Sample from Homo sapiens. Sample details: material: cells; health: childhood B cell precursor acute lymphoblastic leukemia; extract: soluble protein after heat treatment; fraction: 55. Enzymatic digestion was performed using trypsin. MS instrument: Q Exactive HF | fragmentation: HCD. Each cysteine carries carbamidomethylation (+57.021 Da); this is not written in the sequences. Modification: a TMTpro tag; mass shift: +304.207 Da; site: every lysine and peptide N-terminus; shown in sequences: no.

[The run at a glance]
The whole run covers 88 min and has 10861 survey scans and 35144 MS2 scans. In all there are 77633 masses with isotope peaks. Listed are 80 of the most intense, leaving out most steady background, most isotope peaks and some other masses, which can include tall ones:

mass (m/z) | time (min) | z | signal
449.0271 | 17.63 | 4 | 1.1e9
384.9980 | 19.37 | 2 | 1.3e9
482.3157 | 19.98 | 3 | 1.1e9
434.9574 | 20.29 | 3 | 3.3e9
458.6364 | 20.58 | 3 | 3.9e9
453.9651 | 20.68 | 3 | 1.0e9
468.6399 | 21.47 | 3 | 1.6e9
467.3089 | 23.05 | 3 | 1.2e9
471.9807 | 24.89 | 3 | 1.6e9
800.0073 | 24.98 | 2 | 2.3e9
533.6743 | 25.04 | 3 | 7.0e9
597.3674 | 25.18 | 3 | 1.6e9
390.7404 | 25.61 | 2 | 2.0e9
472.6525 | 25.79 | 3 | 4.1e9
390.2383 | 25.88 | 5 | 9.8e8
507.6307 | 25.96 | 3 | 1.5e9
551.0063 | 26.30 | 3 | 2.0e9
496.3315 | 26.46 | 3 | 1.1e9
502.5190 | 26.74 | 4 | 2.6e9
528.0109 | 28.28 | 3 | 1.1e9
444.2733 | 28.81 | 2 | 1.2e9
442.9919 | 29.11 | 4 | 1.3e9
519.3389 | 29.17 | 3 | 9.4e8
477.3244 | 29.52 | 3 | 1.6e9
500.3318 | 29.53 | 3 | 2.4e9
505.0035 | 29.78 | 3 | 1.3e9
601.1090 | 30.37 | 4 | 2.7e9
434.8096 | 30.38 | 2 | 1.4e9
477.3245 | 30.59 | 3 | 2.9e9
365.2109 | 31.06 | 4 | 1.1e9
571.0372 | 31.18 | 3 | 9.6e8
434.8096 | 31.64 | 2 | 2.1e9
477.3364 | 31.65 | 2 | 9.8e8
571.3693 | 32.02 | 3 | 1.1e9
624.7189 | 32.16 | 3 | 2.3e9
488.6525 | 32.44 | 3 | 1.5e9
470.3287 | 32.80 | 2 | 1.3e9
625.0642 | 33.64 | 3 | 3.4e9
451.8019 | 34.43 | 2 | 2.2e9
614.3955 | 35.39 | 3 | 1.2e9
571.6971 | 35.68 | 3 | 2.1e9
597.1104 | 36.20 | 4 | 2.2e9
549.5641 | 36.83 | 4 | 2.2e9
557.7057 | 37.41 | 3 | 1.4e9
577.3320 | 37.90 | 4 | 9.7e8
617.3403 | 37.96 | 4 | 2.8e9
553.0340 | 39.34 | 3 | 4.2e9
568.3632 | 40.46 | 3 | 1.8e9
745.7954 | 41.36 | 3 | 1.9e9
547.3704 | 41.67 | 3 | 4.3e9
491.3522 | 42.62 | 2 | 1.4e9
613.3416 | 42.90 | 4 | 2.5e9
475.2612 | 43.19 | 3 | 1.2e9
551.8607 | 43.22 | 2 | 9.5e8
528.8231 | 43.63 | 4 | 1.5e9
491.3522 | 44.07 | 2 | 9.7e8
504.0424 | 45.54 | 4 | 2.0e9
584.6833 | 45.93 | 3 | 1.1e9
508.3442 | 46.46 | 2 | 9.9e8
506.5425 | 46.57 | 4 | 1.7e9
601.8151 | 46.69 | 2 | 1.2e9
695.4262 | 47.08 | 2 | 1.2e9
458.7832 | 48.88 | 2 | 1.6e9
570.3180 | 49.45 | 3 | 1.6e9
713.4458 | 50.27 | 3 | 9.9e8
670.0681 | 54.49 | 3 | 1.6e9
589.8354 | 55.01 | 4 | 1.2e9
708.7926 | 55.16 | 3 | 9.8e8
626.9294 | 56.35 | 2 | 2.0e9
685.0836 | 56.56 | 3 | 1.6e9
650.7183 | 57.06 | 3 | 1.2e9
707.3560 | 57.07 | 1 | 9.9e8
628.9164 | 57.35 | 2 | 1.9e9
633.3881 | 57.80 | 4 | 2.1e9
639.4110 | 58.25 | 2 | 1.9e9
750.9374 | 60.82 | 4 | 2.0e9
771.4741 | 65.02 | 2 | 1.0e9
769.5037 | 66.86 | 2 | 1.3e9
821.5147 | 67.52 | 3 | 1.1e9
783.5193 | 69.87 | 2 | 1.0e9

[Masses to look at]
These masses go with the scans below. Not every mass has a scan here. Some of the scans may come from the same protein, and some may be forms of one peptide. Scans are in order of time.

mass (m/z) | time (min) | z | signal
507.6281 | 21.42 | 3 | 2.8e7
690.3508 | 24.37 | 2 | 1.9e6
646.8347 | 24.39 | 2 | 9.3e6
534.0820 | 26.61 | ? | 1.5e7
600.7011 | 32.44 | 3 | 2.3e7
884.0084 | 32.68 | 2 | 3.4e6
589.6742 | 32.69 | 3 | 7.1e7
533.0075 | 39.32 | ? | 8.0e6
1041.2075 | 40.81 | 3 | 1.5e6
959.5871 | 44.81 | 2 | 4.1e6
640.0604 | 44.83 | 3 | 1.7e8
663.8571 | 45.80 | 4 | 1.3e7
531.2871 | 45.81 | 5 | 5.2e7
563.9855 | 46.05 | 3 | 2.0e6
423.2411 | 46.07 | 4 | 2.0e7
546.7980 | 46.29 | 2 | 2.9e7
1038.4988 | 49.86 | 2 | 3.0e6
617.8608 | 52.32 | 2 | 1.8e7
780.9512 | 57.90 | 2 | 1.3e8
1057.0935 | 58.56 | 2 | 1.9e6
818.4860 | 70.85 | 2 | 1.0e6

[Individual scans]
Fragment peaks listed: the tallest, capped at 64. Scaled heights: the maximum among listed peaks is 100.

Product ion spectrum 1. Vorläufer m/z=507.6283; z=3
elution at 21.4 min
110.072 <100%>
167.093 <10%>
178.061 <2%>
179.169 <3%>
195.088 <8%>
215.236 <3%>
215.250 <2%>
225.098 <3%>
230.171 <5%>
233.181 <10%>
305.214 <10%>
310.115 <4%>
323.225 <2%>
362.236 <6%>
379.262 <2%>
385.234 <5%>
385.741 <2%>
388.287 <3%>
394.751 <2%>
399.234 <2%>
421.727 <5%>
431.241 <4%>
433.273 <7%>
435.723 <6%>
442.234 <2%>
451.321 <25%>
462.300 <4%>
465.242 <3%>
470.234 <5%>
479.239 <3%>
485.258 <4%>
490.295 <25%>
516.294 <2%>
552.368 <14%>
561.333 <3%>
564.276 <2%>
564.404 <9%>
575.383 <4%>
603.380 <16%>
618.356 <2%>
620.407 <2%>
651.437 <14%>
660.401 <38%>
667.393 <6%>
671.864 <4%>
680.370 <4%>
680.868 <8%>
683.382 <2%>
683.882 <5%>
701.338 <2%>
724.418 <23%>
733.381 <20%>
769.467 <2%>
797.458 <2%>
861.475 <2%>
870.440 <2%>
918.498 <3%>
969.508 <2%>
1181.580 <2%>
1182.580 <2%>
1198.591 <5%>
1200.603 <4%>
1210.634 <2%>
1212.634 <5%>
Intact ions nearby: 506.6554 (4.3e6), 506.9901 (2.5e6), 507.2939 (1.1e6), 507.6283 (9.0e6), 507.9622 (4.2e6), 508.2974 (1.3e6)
Suggested sequence: GQLGHGDTK
Match probability: 99%
Annotated peaks:
mz,ion
110.072,H immonium
167.093,internal GH-CO
195.088,internal GH
305.214,cleaved tag
310.115,internal HGD
362.236,b1+
399.234,b5++
431.241,y5++
451.321,y1+
462.300,a2+
485.258,b7++
490.295,b2+
516.294,y7++
552.368,y2+
575.383,a3+
603.380,b3+
660.401,b4+
667.393,y3+
724.418,y4+
769.467,a5+
797.458,b5+
861.475,y5+
918.498,y6+
969.508,b7+

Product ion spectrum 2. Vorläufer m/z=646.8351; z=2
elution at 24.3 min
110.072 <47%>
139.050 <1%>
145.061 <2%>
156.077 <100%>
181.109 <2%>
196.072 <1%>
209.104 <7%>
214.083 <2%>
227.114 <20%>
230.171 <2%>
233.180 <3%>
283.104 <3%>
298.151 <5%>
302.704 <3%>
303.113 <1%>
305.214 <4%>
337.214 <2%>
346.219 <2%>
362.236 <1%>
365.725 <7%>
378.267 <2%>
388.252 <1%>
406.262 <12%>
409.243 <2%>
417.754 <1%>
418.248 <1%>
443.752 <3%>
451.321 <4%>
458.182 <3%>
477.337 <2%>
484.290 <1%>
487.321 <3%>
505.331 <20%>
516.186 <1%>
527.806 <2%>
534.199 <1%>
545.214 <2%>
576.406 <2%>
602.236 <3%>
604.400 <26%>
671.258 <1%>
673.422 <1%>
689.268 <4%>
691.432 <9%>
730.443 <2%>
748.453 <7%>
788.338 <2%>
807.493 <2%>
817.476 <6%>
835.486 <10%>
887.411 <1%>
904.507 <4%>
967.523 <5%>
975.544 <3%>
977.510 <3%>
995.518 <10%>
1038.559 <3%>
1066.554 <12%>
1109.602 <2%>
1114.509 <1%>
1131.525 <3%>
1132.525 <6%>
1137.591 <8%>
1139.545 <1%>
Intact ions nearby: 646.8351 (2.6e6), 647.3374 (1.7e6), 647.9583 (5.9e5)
Suggested sequence: TVVSGSCAAH
Match probability: 99%
Annotated peaks:
mz,ion
110.072,H immonium
145.061,internal SG
156.077,y1+
209.104,y2-H2O+
227.114,y2+
298.151,y3+
303.113,internal CAA
305.214,cleaved tag
378.267,a1+
406.262,b1+
458.182,y4+
477.337,a2+
487.321,b2-H2O+
505.331,b2+
545.214,y5+
576.406,a3+
602.236,y6+
604.400,b3+
671.258,y7-H2O+
673.422,b4-H2O+
689.268,y7+
691.432,b4+
730.443,b5-H2O+
748.453,b5+
788.338,y8+
807.493,a6+
817.476,b6-H2O+
835.486,b6+
887.411,y9+
967.523,a7+
977.510,b7-H2O+
995.518,b7+
1038.559,a8+
1066.554,b8+
1109.602,a9+
1137.591,b9+

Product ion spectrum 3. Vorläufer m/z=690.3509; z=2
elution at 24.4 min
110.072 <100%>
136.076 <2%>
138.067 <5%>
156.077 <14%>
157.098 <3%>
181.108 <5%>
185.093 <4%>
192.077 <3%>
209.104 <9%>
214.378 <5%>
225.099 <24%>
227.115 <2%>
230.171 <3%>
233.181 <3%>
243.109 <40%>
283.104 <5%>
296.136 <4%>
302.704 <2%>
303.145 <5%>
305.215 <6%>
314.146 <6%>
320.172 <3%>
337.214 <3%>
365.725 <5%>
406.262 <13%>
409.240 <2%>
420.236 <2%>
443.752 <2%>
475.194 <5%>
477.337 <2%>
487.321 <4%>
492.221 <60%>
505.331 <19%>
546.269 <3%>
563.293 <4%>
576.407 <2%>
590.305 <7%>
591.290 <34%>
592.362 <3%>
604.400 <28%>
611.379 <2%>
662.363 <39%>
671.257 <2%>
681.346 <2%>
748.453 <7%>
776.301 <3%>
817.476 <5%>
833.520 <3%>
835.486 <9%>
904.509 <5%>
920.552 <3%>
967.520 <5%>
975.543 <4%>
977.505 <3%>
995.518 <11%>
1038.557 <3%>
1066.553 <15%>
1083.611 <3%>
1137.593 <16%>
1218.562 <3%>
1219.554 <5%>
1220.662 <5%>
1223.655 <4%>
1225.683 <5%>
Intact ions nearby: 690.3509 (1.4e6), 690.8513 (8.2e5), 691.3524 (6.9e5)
Compared with scan 2, this peptide measures about 87.03 Da heavier. The two peak together, so the shorter may have broken off the longer in the ion source. Shared peaks include scan 2's b1+, b2+, b3+, b5+, b6+, b7+, b8+ and b9+. Shifted by that mass: that scan's y1+ to 243.109 (y2+ here), y2+ to 314.146 (y3+ here), y7+ to 776.301 (y8+ here).
Suggested sequence: TVVSGSCAAHS
Match probability: 99%
Annotated peaks:
mz,ion
110.072,H immonium
181.108,internal AH-CO
209.104,internal AH
225.099,y2-H2O+
243.109,y2+
296.136,y3-H2O+
305.215,cleaved tag
314.146,y3+
406.262,b1+
477.337,a2+
487.321,b2-H2O+
505.331,b2+
576.407,a3+
604.400,b3+
671.257,y7-H2O+
681.346,precursor-H2O++
748.453,b5+
776.301,y8+
817.476,b6-H2O+
835.486,b6+
967.520,a7+
977.505,b7-H2O+
995.518,b7+
1038.557,a8+
1066.553,b8+
1137.593,b9+

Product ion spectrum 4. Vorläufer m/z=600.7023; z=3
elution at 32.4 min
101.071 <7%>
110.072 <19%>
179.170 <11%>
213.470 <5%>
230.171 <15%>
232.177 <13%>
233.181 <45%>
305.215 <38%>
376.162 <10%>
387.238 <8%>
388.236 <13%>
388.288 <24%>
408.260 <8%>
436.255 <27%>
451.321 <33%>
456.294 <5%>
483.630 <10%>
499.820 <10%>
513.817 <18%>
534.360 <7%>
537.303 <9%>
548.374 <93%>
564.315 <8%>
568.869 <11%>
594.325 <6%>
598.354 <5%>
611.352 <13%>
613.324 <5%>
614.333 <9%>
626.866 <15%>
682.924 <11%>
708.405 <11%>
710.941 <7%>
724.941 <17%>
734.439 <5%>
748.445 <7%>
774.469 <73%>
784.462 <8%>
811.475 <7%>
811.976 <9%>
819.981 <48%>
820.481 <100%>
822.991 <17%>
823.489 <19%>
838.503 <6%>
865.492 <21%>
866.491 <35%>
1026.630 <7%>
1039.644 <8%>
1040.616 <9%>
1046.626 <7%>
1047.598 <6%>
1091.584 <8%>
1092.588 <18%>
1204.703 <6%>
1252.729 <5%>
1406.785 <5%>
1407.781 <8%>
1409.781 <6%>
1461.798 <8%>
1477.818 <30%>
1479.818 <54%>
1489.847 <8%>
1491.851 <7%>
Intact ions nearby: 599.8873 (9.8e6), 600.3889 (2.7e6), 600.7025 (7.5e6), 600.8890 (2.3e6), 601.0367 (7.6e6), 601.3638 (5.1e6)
Suggested sequence: MTGKPEPK
Match probability: 99%
Annotated peaks:
mz,ion
305.215,cleaved tag
408.260,a1+
436.255,b1+
451.321,y1+
513.817,b4++
537.303,b2+
548.374,y2+
594.325,b3+
626.866,b6++
682.924,y7++
774.469,y4+
1026.630,b4+
1252.729,b6+

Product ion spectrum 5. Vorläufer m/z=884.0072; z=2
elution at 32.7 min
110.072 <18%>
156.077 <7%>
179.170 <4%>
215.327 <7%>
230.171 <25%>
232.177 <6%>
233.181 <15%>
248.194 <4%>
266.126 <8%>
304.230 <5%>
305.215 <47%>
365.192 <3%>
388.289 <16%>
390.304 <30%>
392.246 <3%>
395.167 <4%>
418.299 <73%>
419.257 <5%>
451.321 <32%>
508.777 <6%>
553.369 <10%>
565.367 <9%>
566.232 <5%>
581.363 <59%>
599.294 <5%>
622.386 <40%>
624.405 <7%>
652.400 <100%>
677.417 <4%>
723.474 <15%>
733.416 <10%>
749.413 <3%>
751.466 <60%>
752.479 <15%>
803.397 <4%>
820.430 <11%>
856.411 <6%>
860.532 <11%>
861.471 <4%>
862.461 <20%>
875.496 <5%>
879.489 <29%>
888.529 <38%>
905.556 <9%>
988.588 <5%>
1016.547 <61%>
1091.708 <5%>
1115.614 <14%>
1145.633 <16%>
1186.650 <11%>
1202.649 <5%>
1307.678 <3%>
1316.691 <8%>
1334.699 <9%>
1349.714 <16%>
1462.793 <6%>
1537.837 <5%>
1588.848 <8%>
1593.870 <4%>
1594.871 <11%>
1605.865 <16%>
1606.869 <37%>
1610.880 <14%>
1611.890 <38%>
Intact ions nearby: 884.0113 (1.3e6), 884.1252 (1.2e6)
Suggested sequence: LYAVHQEGNK
Match probability: 99%
Annotated peaks:
mz,ion
110.072,H immonium
266.126,internal HQ
305.215,cleaved tag
365.192,internal VHQ
390.304,a1+
395.167,internal HQE
418.299,b1+
451.321,y1+
508.777,y6++
553.369,a2+
565.367,y2+
581.363,b2+
622.386,y3+
624.405,a3+
652.400,b3+
723.474,a4+
733.416,y4-H2O+
751.466,b4+
860.532,a5+
861.471,y5-H2O+
862.461,y5-NH3+
875.496,precursor-NH3++
879.489,y5+
888.529,b5+
1016.547,y6+
1115.614,y7+
1145.633,b7+
1186.650,y8+
1202.649,b8+
1316.691,b9+
1349.714,y9+

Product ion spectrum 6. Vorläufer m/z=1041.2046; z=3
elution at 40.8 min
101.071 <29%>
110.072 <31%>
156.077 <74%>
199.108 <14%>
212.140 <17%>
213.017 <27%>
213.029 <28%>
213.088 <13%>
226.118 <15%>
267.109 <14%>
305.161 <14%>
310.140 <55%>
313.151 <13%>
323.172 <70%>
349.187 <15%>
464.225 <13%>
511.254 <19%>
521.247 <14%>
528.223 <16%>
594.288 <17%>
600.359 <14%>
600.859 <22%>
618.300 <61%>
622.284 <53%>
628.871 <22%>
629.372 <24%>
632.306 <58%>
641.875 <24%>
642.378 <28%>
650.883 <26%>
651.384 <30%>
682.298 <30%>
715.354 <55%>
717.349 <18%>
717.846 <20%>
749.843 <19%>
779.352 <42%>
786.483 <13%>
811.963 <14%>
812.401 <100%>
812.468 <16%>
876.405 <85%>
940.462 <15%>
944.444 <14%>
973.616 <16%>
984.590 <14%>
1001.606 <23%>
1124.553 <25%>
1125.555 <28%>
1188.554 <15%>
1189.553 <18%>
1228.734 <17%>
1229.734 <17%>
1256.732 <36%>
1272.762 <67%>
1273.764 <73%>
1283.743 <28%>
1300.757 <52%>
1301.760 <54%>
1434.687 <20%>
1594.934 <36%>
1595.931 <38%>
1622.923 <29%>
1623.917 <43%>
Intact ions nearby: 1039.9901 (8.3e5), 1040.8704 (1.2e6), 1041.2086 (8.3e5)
Suggested sequence: unassigned

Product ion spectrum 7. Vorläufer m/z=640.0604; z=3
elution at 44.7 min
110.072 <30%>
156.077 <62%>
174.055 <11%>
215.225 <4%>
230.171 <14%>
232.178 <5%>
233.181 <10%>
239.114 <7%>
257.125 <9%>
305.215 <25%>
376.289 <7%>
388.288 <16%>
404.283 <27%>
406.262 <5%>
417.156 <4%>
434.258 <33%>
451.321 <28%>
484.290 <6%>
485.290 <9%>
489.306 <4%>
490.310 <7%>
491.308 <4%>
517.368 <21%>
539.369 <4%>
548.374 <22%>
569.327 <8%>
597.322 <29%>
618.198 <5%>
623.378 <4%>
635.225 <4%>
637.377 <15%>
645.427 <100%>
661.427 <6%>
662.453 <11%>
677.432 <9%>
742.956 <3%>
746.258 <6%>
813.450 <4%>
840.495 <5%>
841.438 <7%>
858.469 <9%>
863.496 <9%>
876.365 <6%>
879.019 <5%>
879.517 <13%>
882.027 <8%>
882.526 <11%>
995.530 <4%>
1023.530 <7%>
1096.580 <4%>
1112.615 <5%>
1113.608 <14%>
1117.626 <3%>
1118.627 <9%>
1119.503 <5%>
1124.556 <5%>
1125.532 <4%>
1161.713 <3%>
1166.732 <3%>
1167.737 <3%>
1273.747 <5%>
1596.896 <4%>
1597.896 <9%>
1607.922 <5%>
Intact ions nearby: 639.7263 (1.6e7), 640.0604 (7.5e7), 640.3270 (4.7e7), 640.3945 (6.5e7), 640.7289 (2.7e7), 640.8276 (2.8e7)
Suggested sequence: EYPFKPPK
Match probability: 99%
Annotated peaks:
mz,ion
305.215,cleaved tag
406.262,a1+
434.258,b1+
451.321,y1+
539.369,y4++
548.374,y2+
569.327,a2+
597.322,b2+
637.377,b5++
645.427,y3+
661.427,y6++
677.432,internal PFK
742.956,y7++
813.450,a4+
840.495,internal YPFK
841.438,b4+
1273.747,b5+

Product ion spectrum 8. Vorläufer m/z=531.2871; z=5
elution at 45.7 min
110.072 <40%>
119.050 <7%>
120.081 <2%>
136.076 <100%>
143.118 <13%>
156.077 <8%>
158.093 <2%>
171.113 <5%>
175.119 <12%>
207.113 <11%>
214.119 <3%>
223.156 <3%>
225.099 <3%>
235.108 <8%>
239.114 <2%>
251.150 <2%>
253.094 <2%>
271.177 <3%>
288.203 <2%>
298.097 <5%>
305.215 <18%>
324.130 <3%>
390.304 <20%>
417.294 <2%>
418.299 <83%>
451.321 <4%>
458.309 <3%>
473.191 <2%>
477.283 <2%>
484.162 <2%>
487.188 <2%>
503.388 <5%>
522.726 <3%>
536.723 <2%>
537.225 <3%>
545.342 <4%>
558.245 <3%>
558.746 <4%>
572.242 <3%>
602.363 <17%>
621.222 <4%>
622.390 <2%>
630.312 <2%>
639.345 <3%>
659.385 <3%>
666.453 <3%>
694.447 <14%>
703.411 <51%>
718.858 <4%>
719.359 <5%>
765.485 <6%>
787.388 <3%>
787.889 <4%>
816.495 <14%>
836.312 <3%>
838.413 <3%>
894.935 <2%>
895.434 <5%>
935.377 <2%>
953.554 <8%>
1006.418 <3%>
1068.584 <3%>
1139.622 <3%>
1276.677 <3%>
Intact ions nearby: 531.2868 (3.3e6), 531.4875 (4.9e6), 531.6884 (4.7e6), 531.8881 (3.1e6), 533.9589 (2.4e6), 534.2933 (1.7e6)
Suggested sequence: LLYAVNTHCHADHITGSGLLR
Match probability: 99%
Annotated peaks:
mz,ion
110.072,H immonium
136.076,Y immonium
143.118,internal AV-CO
158.093,y1-NH3+
171.113,internal AV
175.119,y1+
207.113,internal YA-CO
214.119,internal VN
223.156,internal HI-CO
225.099,internal DH-CO
235.108,internal YA
239.114,internal TH
251.150,internal HI
253.094,internal DH
271.177,y2-NH3+
288.203,y2+
298.097,internal HC
305.215,cleaved tag
324.130,internal HAD
390.304,a1+
418.299,b1+
458.309,y4+
477.283,y9++
484.162,internal CHAD
503.388,a2+
545.342,y5+
602.363,y6+
666.453,a3+
694.447,b3+
703.411,y7+
718.858,y13++
719.359,y13++ iso1
765.485,b4+
787.388,y14++
787.889,y14++ iso1
816.495,y8+
894.935,y16++
953.554,y9+
1068.584,y10+
1139.622,y11+
1276.677,y12+

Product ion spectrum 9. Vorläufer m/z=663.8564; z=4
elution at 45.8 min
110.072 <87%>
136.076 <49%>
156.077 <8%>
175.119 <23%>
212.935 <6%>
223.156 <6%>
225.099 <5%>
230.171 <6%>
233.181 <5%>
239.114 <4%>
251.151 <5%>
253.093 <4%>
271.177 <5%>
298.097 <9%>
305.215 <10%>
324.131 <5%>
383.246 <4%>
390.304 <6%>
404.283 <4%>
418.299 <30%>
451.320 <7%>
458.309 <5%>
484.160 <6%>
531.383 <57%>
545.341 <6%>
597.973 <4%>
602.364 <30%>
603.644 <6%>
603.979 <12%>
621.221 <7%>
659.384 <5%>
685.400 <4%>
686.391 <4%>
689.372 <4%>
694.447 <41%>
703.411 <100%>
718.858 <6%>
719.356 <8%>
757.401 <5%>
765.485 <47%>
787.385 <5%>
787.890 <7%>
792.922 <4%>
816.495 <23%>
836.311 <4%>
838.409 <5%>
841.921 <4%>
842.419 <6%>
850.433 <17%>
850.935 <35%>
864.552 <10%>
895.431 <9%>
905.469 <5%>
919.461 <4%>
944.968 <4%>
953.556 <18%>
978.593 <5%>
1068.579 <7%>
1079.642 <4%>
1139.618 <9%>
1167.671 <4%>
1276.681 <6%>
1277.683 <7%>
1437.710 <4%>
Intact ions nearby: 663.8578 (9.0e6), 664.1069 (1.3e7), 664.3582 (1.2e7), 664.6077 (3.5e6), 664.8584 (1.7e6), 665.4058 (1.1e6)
Same neutral mass as scan 8, at another charge and at about the same time. The peaks in common include scan 8's y7+, y8+, y9+, y10+, y11+, y12+, y13++ and y14++.
Suggested sequence: LLYAVNTHCHADHITGSGLLR
Match probability: 99%
Annotated peaks:
mz,ion
110.072,H immonium
136.076,Y immonium
175.119,y1+
223.156,internal HI-CO
225.099,internal DH-CO
239.114,internal TH
251.151,internal HI
253.093,internal DH
271.177,y2-NH3+
298.097,internal HC
305.215,cleaved tag
324.131,internal HAD
390.304,a1+
418.299,b1+
458.309,y4+
484.160,internal CHAD
531.383,b2+
545.341,y5+
602.364,y6+
685.400,y7-H2O+
686.391,y7-NH3+
694.447,b3+
703.411,y7+
718.858,y13++
719.356,y13++ iso1
757.401,b10++
765.485,b4+
787.385,y14++
787.890,y14++ iso1
792.922,b11++
816.495,y8+
841.921,b12-NH3++
842.419,b12-NH3++ iso1
850.433,b12++
864.552,b5+
953.556,y9+
978.593,b6+
1068.579,y10+
1079.642,b7+
1139.618,y11+
1276.681,y12+
1277.683,y12+ iso1

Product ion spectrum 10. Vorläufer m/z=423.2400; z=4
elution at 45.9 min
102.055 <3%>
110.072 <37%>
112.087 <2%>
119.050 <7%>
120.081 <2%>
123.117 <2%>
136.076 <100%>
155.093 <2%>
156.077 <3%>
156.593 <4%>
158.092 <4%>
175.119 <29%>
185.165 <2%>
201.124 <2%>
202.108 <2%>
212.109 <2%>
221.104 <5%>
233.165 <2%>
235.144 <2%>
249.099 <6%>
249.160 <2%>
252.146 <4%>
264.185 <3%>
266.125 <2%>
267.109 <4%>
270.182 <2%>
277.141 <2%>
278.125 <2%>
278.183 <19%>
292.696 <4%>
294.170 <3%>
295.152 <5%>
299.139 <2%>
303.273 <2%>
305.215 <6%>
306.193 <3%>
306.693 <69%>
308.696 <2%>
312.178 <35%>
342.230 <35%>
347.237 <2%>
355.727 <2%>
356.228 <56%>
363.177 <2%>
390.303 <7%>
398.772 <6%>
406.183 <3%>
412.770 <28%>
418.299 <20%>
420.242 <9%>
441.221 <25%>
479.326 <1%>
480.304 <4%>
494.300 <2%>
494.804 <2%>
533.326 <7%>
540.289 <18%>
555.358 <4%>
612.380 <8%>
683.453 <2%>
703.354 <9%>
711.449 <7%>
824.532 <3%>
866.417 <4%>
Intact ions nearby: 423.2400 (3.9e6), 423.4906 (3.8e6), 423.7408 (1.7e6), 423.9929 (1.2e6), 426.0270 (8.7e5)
Suggested sequence: IHGVLYYVEHR
Match probability: 99%
Annotated peaks:
mz,ion
102.055,E immonium
110.072,H immonium
112.087,R-NH3 immonium
136.076,Y immonium
156.593,y2++
158.092,y1-NH3+
175.119,y1+
212.109,y3-H2O++
249.099,internal EH-H2O
267.109,internal EH
270.182,internal GVL
278.183,b2++
294.170,y2-H2O+
295.152,y2-NH3+
305.215,cleaved tag
306.693,b3++
312.178,y2+
356.228,b4++
390.303,a1+
412.770,b5++
418.299,b1+
441.221,y3+
494.300,b6++
494.804,b6++ iso1
540.289,y4+
555.358,b2+
612.380,b3+
683.453,a4+
703.354,y5+
711.449,b4+
824.532,b5+
866.417,y6+

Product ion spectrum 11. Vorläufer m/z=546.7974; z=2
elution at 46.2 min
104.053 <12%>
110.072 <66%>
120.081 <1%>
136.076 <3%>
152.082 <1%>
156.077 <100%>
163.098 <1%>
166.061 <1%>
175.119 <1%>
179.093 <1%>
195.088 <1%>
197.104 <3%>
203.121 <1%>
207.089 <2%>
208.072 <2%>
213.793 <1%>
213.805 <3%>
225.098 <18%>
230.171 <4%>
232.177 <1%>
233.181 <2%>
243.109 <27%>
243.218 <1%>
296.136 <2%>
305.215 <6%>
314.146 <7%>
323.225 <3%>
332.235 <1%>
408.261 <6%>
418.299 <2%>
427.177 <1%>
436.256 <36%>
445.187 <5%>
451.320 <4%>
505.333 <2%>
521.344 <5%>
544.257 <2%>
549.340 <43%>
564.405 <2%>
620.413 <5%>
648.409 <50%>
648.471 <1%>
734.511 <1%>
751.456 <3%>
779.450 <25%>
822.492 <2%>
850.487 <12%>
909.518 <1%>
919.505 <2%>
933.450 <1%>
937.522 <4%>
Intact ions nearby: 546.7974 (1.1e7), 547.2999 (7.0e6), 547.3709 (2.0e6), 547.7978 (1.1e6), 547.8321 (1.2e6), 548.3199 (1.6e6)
Suggested sequence: MIVMASH
Match probability: 99%
Annotated peaks:
mz,ion
104.053,M immonium
110.072,H immonium
156.077,y1+
225.098,y2-H2O+
243.109,y2+
296.136,y3-H2O+
305.215,cleaved tag
314.146,y3+
408.261,a1+
427.177,y4-H2O+
436.256,b1+
445.187,y4+
521.344,a2+
544.257,y5+
549.340,b2+
620.413,a3+
648.409,b3+
751.456,a4+
779.450,b4+
822.492,a5+
850.487,b5+
909.518,a6+
919.505,b6-H2O+
937.522,b6+

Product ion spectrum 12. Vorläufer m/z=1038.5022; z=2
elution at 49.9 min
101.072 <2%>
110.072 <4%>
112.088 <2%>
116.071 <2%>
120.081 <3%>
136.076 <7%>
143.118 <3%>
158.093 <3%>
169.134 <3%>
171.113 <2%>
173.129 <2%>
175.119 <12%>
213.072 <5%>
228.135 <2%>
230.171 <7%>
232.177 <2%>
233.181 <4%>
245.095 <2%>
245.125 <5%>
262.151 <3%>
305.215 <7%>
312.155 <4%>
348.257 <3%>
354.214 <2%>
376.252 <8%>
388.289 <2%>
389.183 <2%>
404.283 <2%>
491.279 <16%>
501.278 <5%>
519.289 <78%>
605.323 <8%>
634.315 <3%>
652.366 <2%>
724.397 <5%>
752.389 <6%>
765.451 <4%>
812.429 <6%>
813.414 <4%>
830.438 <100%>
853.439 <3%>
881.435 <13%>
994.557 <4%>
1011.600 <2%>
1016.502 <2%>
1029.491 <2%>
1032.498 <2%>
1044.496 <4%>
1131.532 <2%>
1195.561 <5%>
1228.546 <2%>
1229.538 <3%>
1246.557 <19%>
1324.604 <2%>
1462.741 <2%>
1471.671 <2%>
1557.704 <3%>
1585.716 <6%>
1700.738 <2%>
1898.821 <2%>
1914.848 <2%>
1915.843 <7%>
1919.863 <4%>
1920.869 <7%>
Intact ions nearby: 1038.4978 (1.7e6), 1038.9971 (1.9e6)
Suggested sequence: ADNFEYSDPVDGSISR
Match probability: 99%
Annotated peaks:
mz,ion
112.088,R-NH3 immonium
120.081,F immonium
136.076,Y immonium
158.093,y1-NH3+
175.119,y1+
245.125,y2-NH3+
262.151,y2+
305.215,cleaved tag
312.155,internal DPV
348.257,a1+
376.252,b1+
491.279,b2+
501.278,y5-H2O+
519.289,y5+
605.323,b3+
634.315,y6+
724.397,a4+
752.389,b4+
812.429,y8-H2O+
813.414,y8-NH3+
830.438,y8+
853.439,a5+
881.435,b5+
1016.502,a6+
1029.491,precursor-H2O++
1032.498,y10+
1044.496,b6+
1131.532,b7+
1195.561,y11+
1228.546,b8-H2O+
1229.538,b8-NH3+
1246.557,b8+
1324.604,y12+
1471.671,y13+
1557.704,b11+
1585.716,y14+
1700.738,y15+

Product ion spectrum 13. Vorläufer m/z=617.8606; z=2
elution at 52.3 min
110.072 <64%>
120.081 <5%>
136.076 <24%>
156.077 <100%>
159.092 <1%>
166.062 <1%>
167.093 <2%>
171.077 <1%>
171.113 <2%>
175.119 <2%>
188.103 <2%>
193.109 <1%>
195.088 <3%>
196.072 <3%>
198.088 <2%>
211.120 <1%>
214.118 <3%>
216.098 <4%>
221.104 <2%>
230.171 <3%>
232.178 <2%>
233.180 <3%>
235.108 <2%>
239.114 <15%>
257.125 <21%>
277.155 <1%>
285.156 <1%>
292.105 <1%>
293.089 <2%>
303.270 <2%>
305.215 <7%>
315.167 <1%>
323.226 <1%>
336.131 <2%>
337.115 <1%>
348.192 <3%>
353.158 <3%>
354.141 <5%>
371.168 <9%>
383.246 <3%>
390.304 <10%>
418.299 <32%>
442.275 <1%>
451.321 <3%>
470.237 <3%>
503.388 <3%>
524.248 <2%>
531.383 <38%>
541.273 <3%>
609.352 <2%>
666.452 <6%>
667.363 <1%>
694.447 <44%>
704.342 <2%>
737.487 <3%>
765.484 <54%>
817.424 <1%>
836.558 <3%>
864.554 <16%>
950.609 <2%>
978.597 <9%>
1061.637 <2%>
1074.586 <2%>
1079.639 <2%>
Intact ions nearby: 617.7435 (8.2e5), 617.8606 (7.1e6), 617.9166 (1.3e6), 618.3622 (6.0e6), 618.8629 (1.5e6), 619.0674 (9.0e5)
Relative to scan 9, the neutral mass is about 1417.69 Da lighter. The peaks in common include scan 9's b1+, b2+, b3+, b4+, b5+, b6+ and b7+.
Suggested sequence: LLYAVNTH
Match probability: 99%
Annotated peaks:
mz,ion
110.072,H immonium
136.076,Y immonium
156.077,y1+
171.113,internal AV
188.103,internal NT-CO
198.088,internal NT-H2O
214.118,internal VN
216.098,internal NT
235.108,internal YA
239.114,y2-H2O+
257.125,y2+
277.155,internal LY
285.156,internal AVN
305.215,cleaved tag
315.167,internal VNT
348.192,internal LYA
353.158,y3-H2O+
354.141,y3-NH3+
371.168,y3+
390.304,a1+
418.299,b1+
470.237,y4+
503.388,a2+
524.248,y5-NH3+
531.383,b2+
541.273,y5+
609.352,precursor-NH3++
666.452,a3+
694.447,b3+
704.342,y6+
737.487,a4+
765.484,b4+
817.424,y7+
836.558,a5+
864.554,b5+
978.597,b6+
1061.637,b7-H2O+
1079.639,b7+

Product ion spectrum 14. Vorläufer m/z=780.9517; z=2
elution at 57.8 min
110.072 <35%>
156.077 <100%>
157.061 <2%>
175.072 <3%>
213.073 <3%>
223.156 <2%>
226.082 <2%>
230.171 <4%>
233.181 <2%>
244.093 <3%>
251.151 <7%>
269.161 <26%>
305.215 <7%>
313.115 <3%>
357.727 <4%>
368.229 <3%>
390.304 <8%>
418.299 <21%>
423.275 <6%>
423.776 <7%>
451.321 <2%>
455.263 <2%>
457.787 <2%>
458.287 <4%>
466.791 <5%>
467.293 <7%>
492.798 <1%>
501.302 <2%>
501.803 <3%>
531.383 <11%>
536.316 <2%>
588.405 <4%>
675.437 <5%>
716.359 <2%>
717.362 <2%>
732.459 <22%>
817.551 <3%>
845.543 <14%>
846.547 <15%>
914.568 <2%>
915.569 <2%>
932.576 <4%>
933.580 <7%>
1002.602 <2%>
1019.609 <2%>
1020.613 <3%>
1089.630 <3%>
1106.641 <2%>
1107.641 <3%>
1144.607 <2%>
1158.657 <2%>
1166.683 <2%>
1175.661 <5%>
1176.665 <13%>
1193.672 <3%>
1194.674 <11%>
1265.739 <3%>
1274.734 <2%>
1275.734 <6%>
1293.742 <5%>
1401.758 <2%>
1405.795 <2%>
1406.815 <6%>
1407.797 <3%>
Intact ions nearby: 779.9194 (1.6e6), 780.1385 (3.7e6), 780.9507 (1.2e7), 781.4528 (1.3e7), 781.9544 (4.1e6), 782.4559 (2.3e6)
Suggested sequence: ILGSGISSSSVLH
Match probability: 99%
Annotated peaks:
mz,ion
110.072,H immonium
156.077,y1+
157.061,internal SS-H2O
175.072,internal SS
251.151,y2-H2O+
269.161,y2+
305.215,cleaved tag
368.229,y3+
390.304,a1+
418.299,b1+
455.263,y4+
531.383,b2+
588.405,b3+
675.437,b4+
716.359,y7+
732.459,b5+
817.551,a6+
845.543,b6+
914.568,b7-H2O+
915.569,b7-H2O+ iso1
932.576,b7+
1019.609,b8+
1106.641,b9+
1175.661,b10-H2O+
1193.672,b10+
1274.734,b11-H2O+

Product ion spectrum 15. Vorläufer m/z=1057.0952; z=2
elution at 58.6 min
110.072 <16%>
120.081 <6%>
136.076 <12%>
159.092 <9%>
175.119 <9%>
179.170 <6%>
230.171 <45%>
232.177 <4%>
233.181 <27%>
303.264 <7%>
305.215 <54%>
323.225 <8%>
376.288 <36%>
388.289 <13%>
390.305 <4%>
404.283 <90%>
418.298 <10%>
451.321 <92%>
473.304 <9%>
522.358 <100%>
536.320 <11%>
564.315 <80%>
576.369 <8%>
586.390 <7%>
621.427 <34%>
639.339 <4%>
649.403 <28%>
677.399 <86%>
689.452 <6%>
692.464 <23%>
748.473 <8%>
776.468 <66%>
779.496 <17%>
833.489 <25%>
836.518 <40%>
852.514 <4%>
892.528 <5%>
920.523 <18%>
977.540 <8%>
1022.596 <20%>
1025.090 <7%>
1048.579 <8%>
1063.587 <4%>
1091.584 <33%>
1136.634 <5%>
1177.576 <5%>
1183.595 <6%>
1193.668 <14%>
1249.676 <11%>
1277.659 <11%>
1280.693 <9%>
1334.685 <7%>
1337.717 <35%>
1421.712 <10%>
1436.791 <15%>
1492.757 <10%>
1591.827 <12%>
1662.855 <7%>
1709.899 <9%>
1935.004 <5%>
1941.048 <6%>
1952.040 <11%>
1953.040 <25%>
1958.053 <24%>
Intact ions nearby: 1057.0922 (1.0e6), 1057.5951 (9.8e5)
Suggested sequence: VCIVGSGNWGSAVAK
Match probability: 99%
Annotated peaks:
mz,ion
159.092,W immonium
305.215,cleaved tag
376.288,a1+
404.283,b1+
451.321,y1+
522.358,y2+
536.320,a2+
564.315,b2+
621.427,y3+
649.403,a3+
677.399,b3+
692.464,y4+
748.473,a4+
776.468,b4+
779.496,y5+
833.489,b5+
836.518,y6+
892.528,a6+
920.523,b6+
977.540,b7+
1022.596,y7+
1048.579,precursor-NH3++
1063.587,a8+
1091.584,b8+
1136.634,y8+
1193.668,y9+
1249.676,a9+
1277.659,b9+
1280.693,y10+
1334.685,b10+
1337.717,y11+
1421.712,b11+
1436.791,y12+
1492.757,b12+
1591.827,b13+
1662.855,b14+
1709.899,y14+

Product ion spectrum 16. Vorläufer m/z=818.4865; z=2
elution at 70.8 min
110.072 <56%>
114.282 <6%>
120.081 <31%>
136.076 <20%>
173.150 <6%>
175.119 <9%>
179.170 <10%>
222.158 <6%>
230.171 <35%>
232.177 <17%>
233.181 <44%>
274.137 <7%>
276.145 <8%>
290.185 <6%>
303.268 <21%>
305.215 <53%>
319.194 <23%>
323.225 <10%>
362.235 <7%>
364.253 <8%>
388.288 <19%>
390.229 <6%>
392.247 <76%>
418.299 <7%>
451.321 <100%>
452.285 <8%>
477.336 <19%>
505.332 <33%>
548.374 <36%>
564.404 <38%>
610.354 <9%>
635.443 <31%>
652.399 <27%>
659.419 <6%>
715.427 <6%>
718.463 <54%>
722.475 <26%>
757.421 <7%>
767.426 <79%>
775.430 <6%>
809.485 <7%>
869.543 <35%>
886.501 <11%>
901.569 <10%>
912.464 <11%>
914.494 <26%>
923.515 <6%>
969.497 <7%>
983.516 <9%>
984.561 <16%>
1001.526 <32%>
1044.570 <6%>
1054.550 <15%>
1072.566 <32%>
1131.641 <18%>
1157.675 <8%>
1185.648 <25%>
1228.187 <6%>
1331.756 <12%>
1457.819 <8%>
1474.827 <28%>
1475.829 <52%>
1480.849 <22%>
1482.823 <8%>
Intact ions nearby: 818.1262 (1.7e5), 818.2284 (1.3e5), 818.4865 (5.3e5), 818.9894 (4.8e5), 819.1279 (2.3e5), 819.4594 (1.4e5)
Suggested sequence: SIFDFSALK
Match probability: 99%
Annotated peaks:
mz,ion
120.081,F immonium
305.215,cleaved tag
364.253,a1+
392.247,b1+
451.321,y1+
477.336,a2+
505.332,b2+
564.404,y2+
635.443,y3+
652.399,b3+
722.475,y4+
767.426,b4+
809.485,precursor-H2O++
869.543,y5+
886.501,a5+
914.494,b5+
983.516,b6-H2O+
984.561,y6+
1001.526,b6+
1044.570,a7+
1054.550,b7-H2O+
1072.566,b7+
1131.641,y7+
1185.648,b8+

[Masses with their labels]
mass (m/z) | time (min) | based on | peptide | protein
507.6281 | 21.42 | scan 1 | GQLGHGDTK | RCC2
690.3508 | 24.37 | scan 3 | TVVSGSCAAHS | RCC2
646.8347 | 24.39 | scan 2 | TVVSGSCAAH | RCC2
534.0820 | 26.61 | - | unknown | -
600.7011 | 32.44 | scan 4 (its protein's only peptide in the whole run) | MTGKPEPK | NT5DC1 (rests on one peptide)
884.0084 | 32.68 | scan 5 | LYAVHQEGNK | CCT8
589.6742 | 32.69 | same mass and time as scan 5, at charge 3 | LYAVHQEGNK | CCT8
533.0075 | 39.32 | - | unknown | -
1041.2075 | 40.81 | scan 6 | unknown | -
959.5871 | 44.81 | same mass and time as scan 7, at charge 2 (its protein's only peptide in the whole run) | EYPFKPPK | UBE2E1 (or a close relative) (rests on one peptide)
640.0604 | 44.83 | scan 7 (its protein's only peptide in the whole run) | EYPFKPPK | UBE2E1 (or a close relative) (rests on one peptide)
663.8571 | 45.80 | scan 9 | LLYAVNTHCHADHITGSGLLR | ETHE1
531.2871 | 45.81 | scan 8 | LLYAVNTHCHADHITGSGLLR | ETHE1
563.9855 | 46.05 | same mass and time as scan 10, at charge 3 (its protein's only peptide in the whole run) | IHGVLYYVEHR | PREPL (rests on one peptide)
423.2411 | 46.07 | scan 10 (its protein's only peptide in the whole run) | IHGVLYYVEHR | PREPL (rests on one peptide)
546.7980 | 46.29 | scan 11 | MIVMASH | CCT8
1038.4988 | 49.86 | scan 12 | ADNFEYSDPVDGSISR | PGM1
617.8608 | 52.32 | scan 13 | LLYAVNTH | ETHE1
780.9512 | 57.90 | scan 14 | ILGSGISSSSVLH | CCT8
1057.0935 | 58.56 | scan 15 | VCIVGSGNWGSAVAK | GPD1L
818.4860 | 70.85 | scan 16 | SIFDFSALK | PGM1

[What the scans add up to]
- Scans 1, 2 and 3: 3 peptides of Protein RCC2 (RCC2, Q9P258). These scans cover residues 152-162 and 180-188 of its 522 residues.
- Scans 5, 11 and 14: 3 peptides of T-complex protein 1 subunit theta (CCT8, P50990). These scans cover residues 85-91, 207-219 and 467-476 of its 548 residues.
- Scans 8, 9 and 13: 2 peptides of Persulfide dioxygenase ETHE1, mitochondrial (ETHE1, O95571). These scans cover residues 72-92 of its 254 residues.
- Scans 12 and 16: 2 peptides of Phosphoglucomutase-1 (PGM1, P36871). These scans cover residues 201-209 and 471-486 of its 562 residues.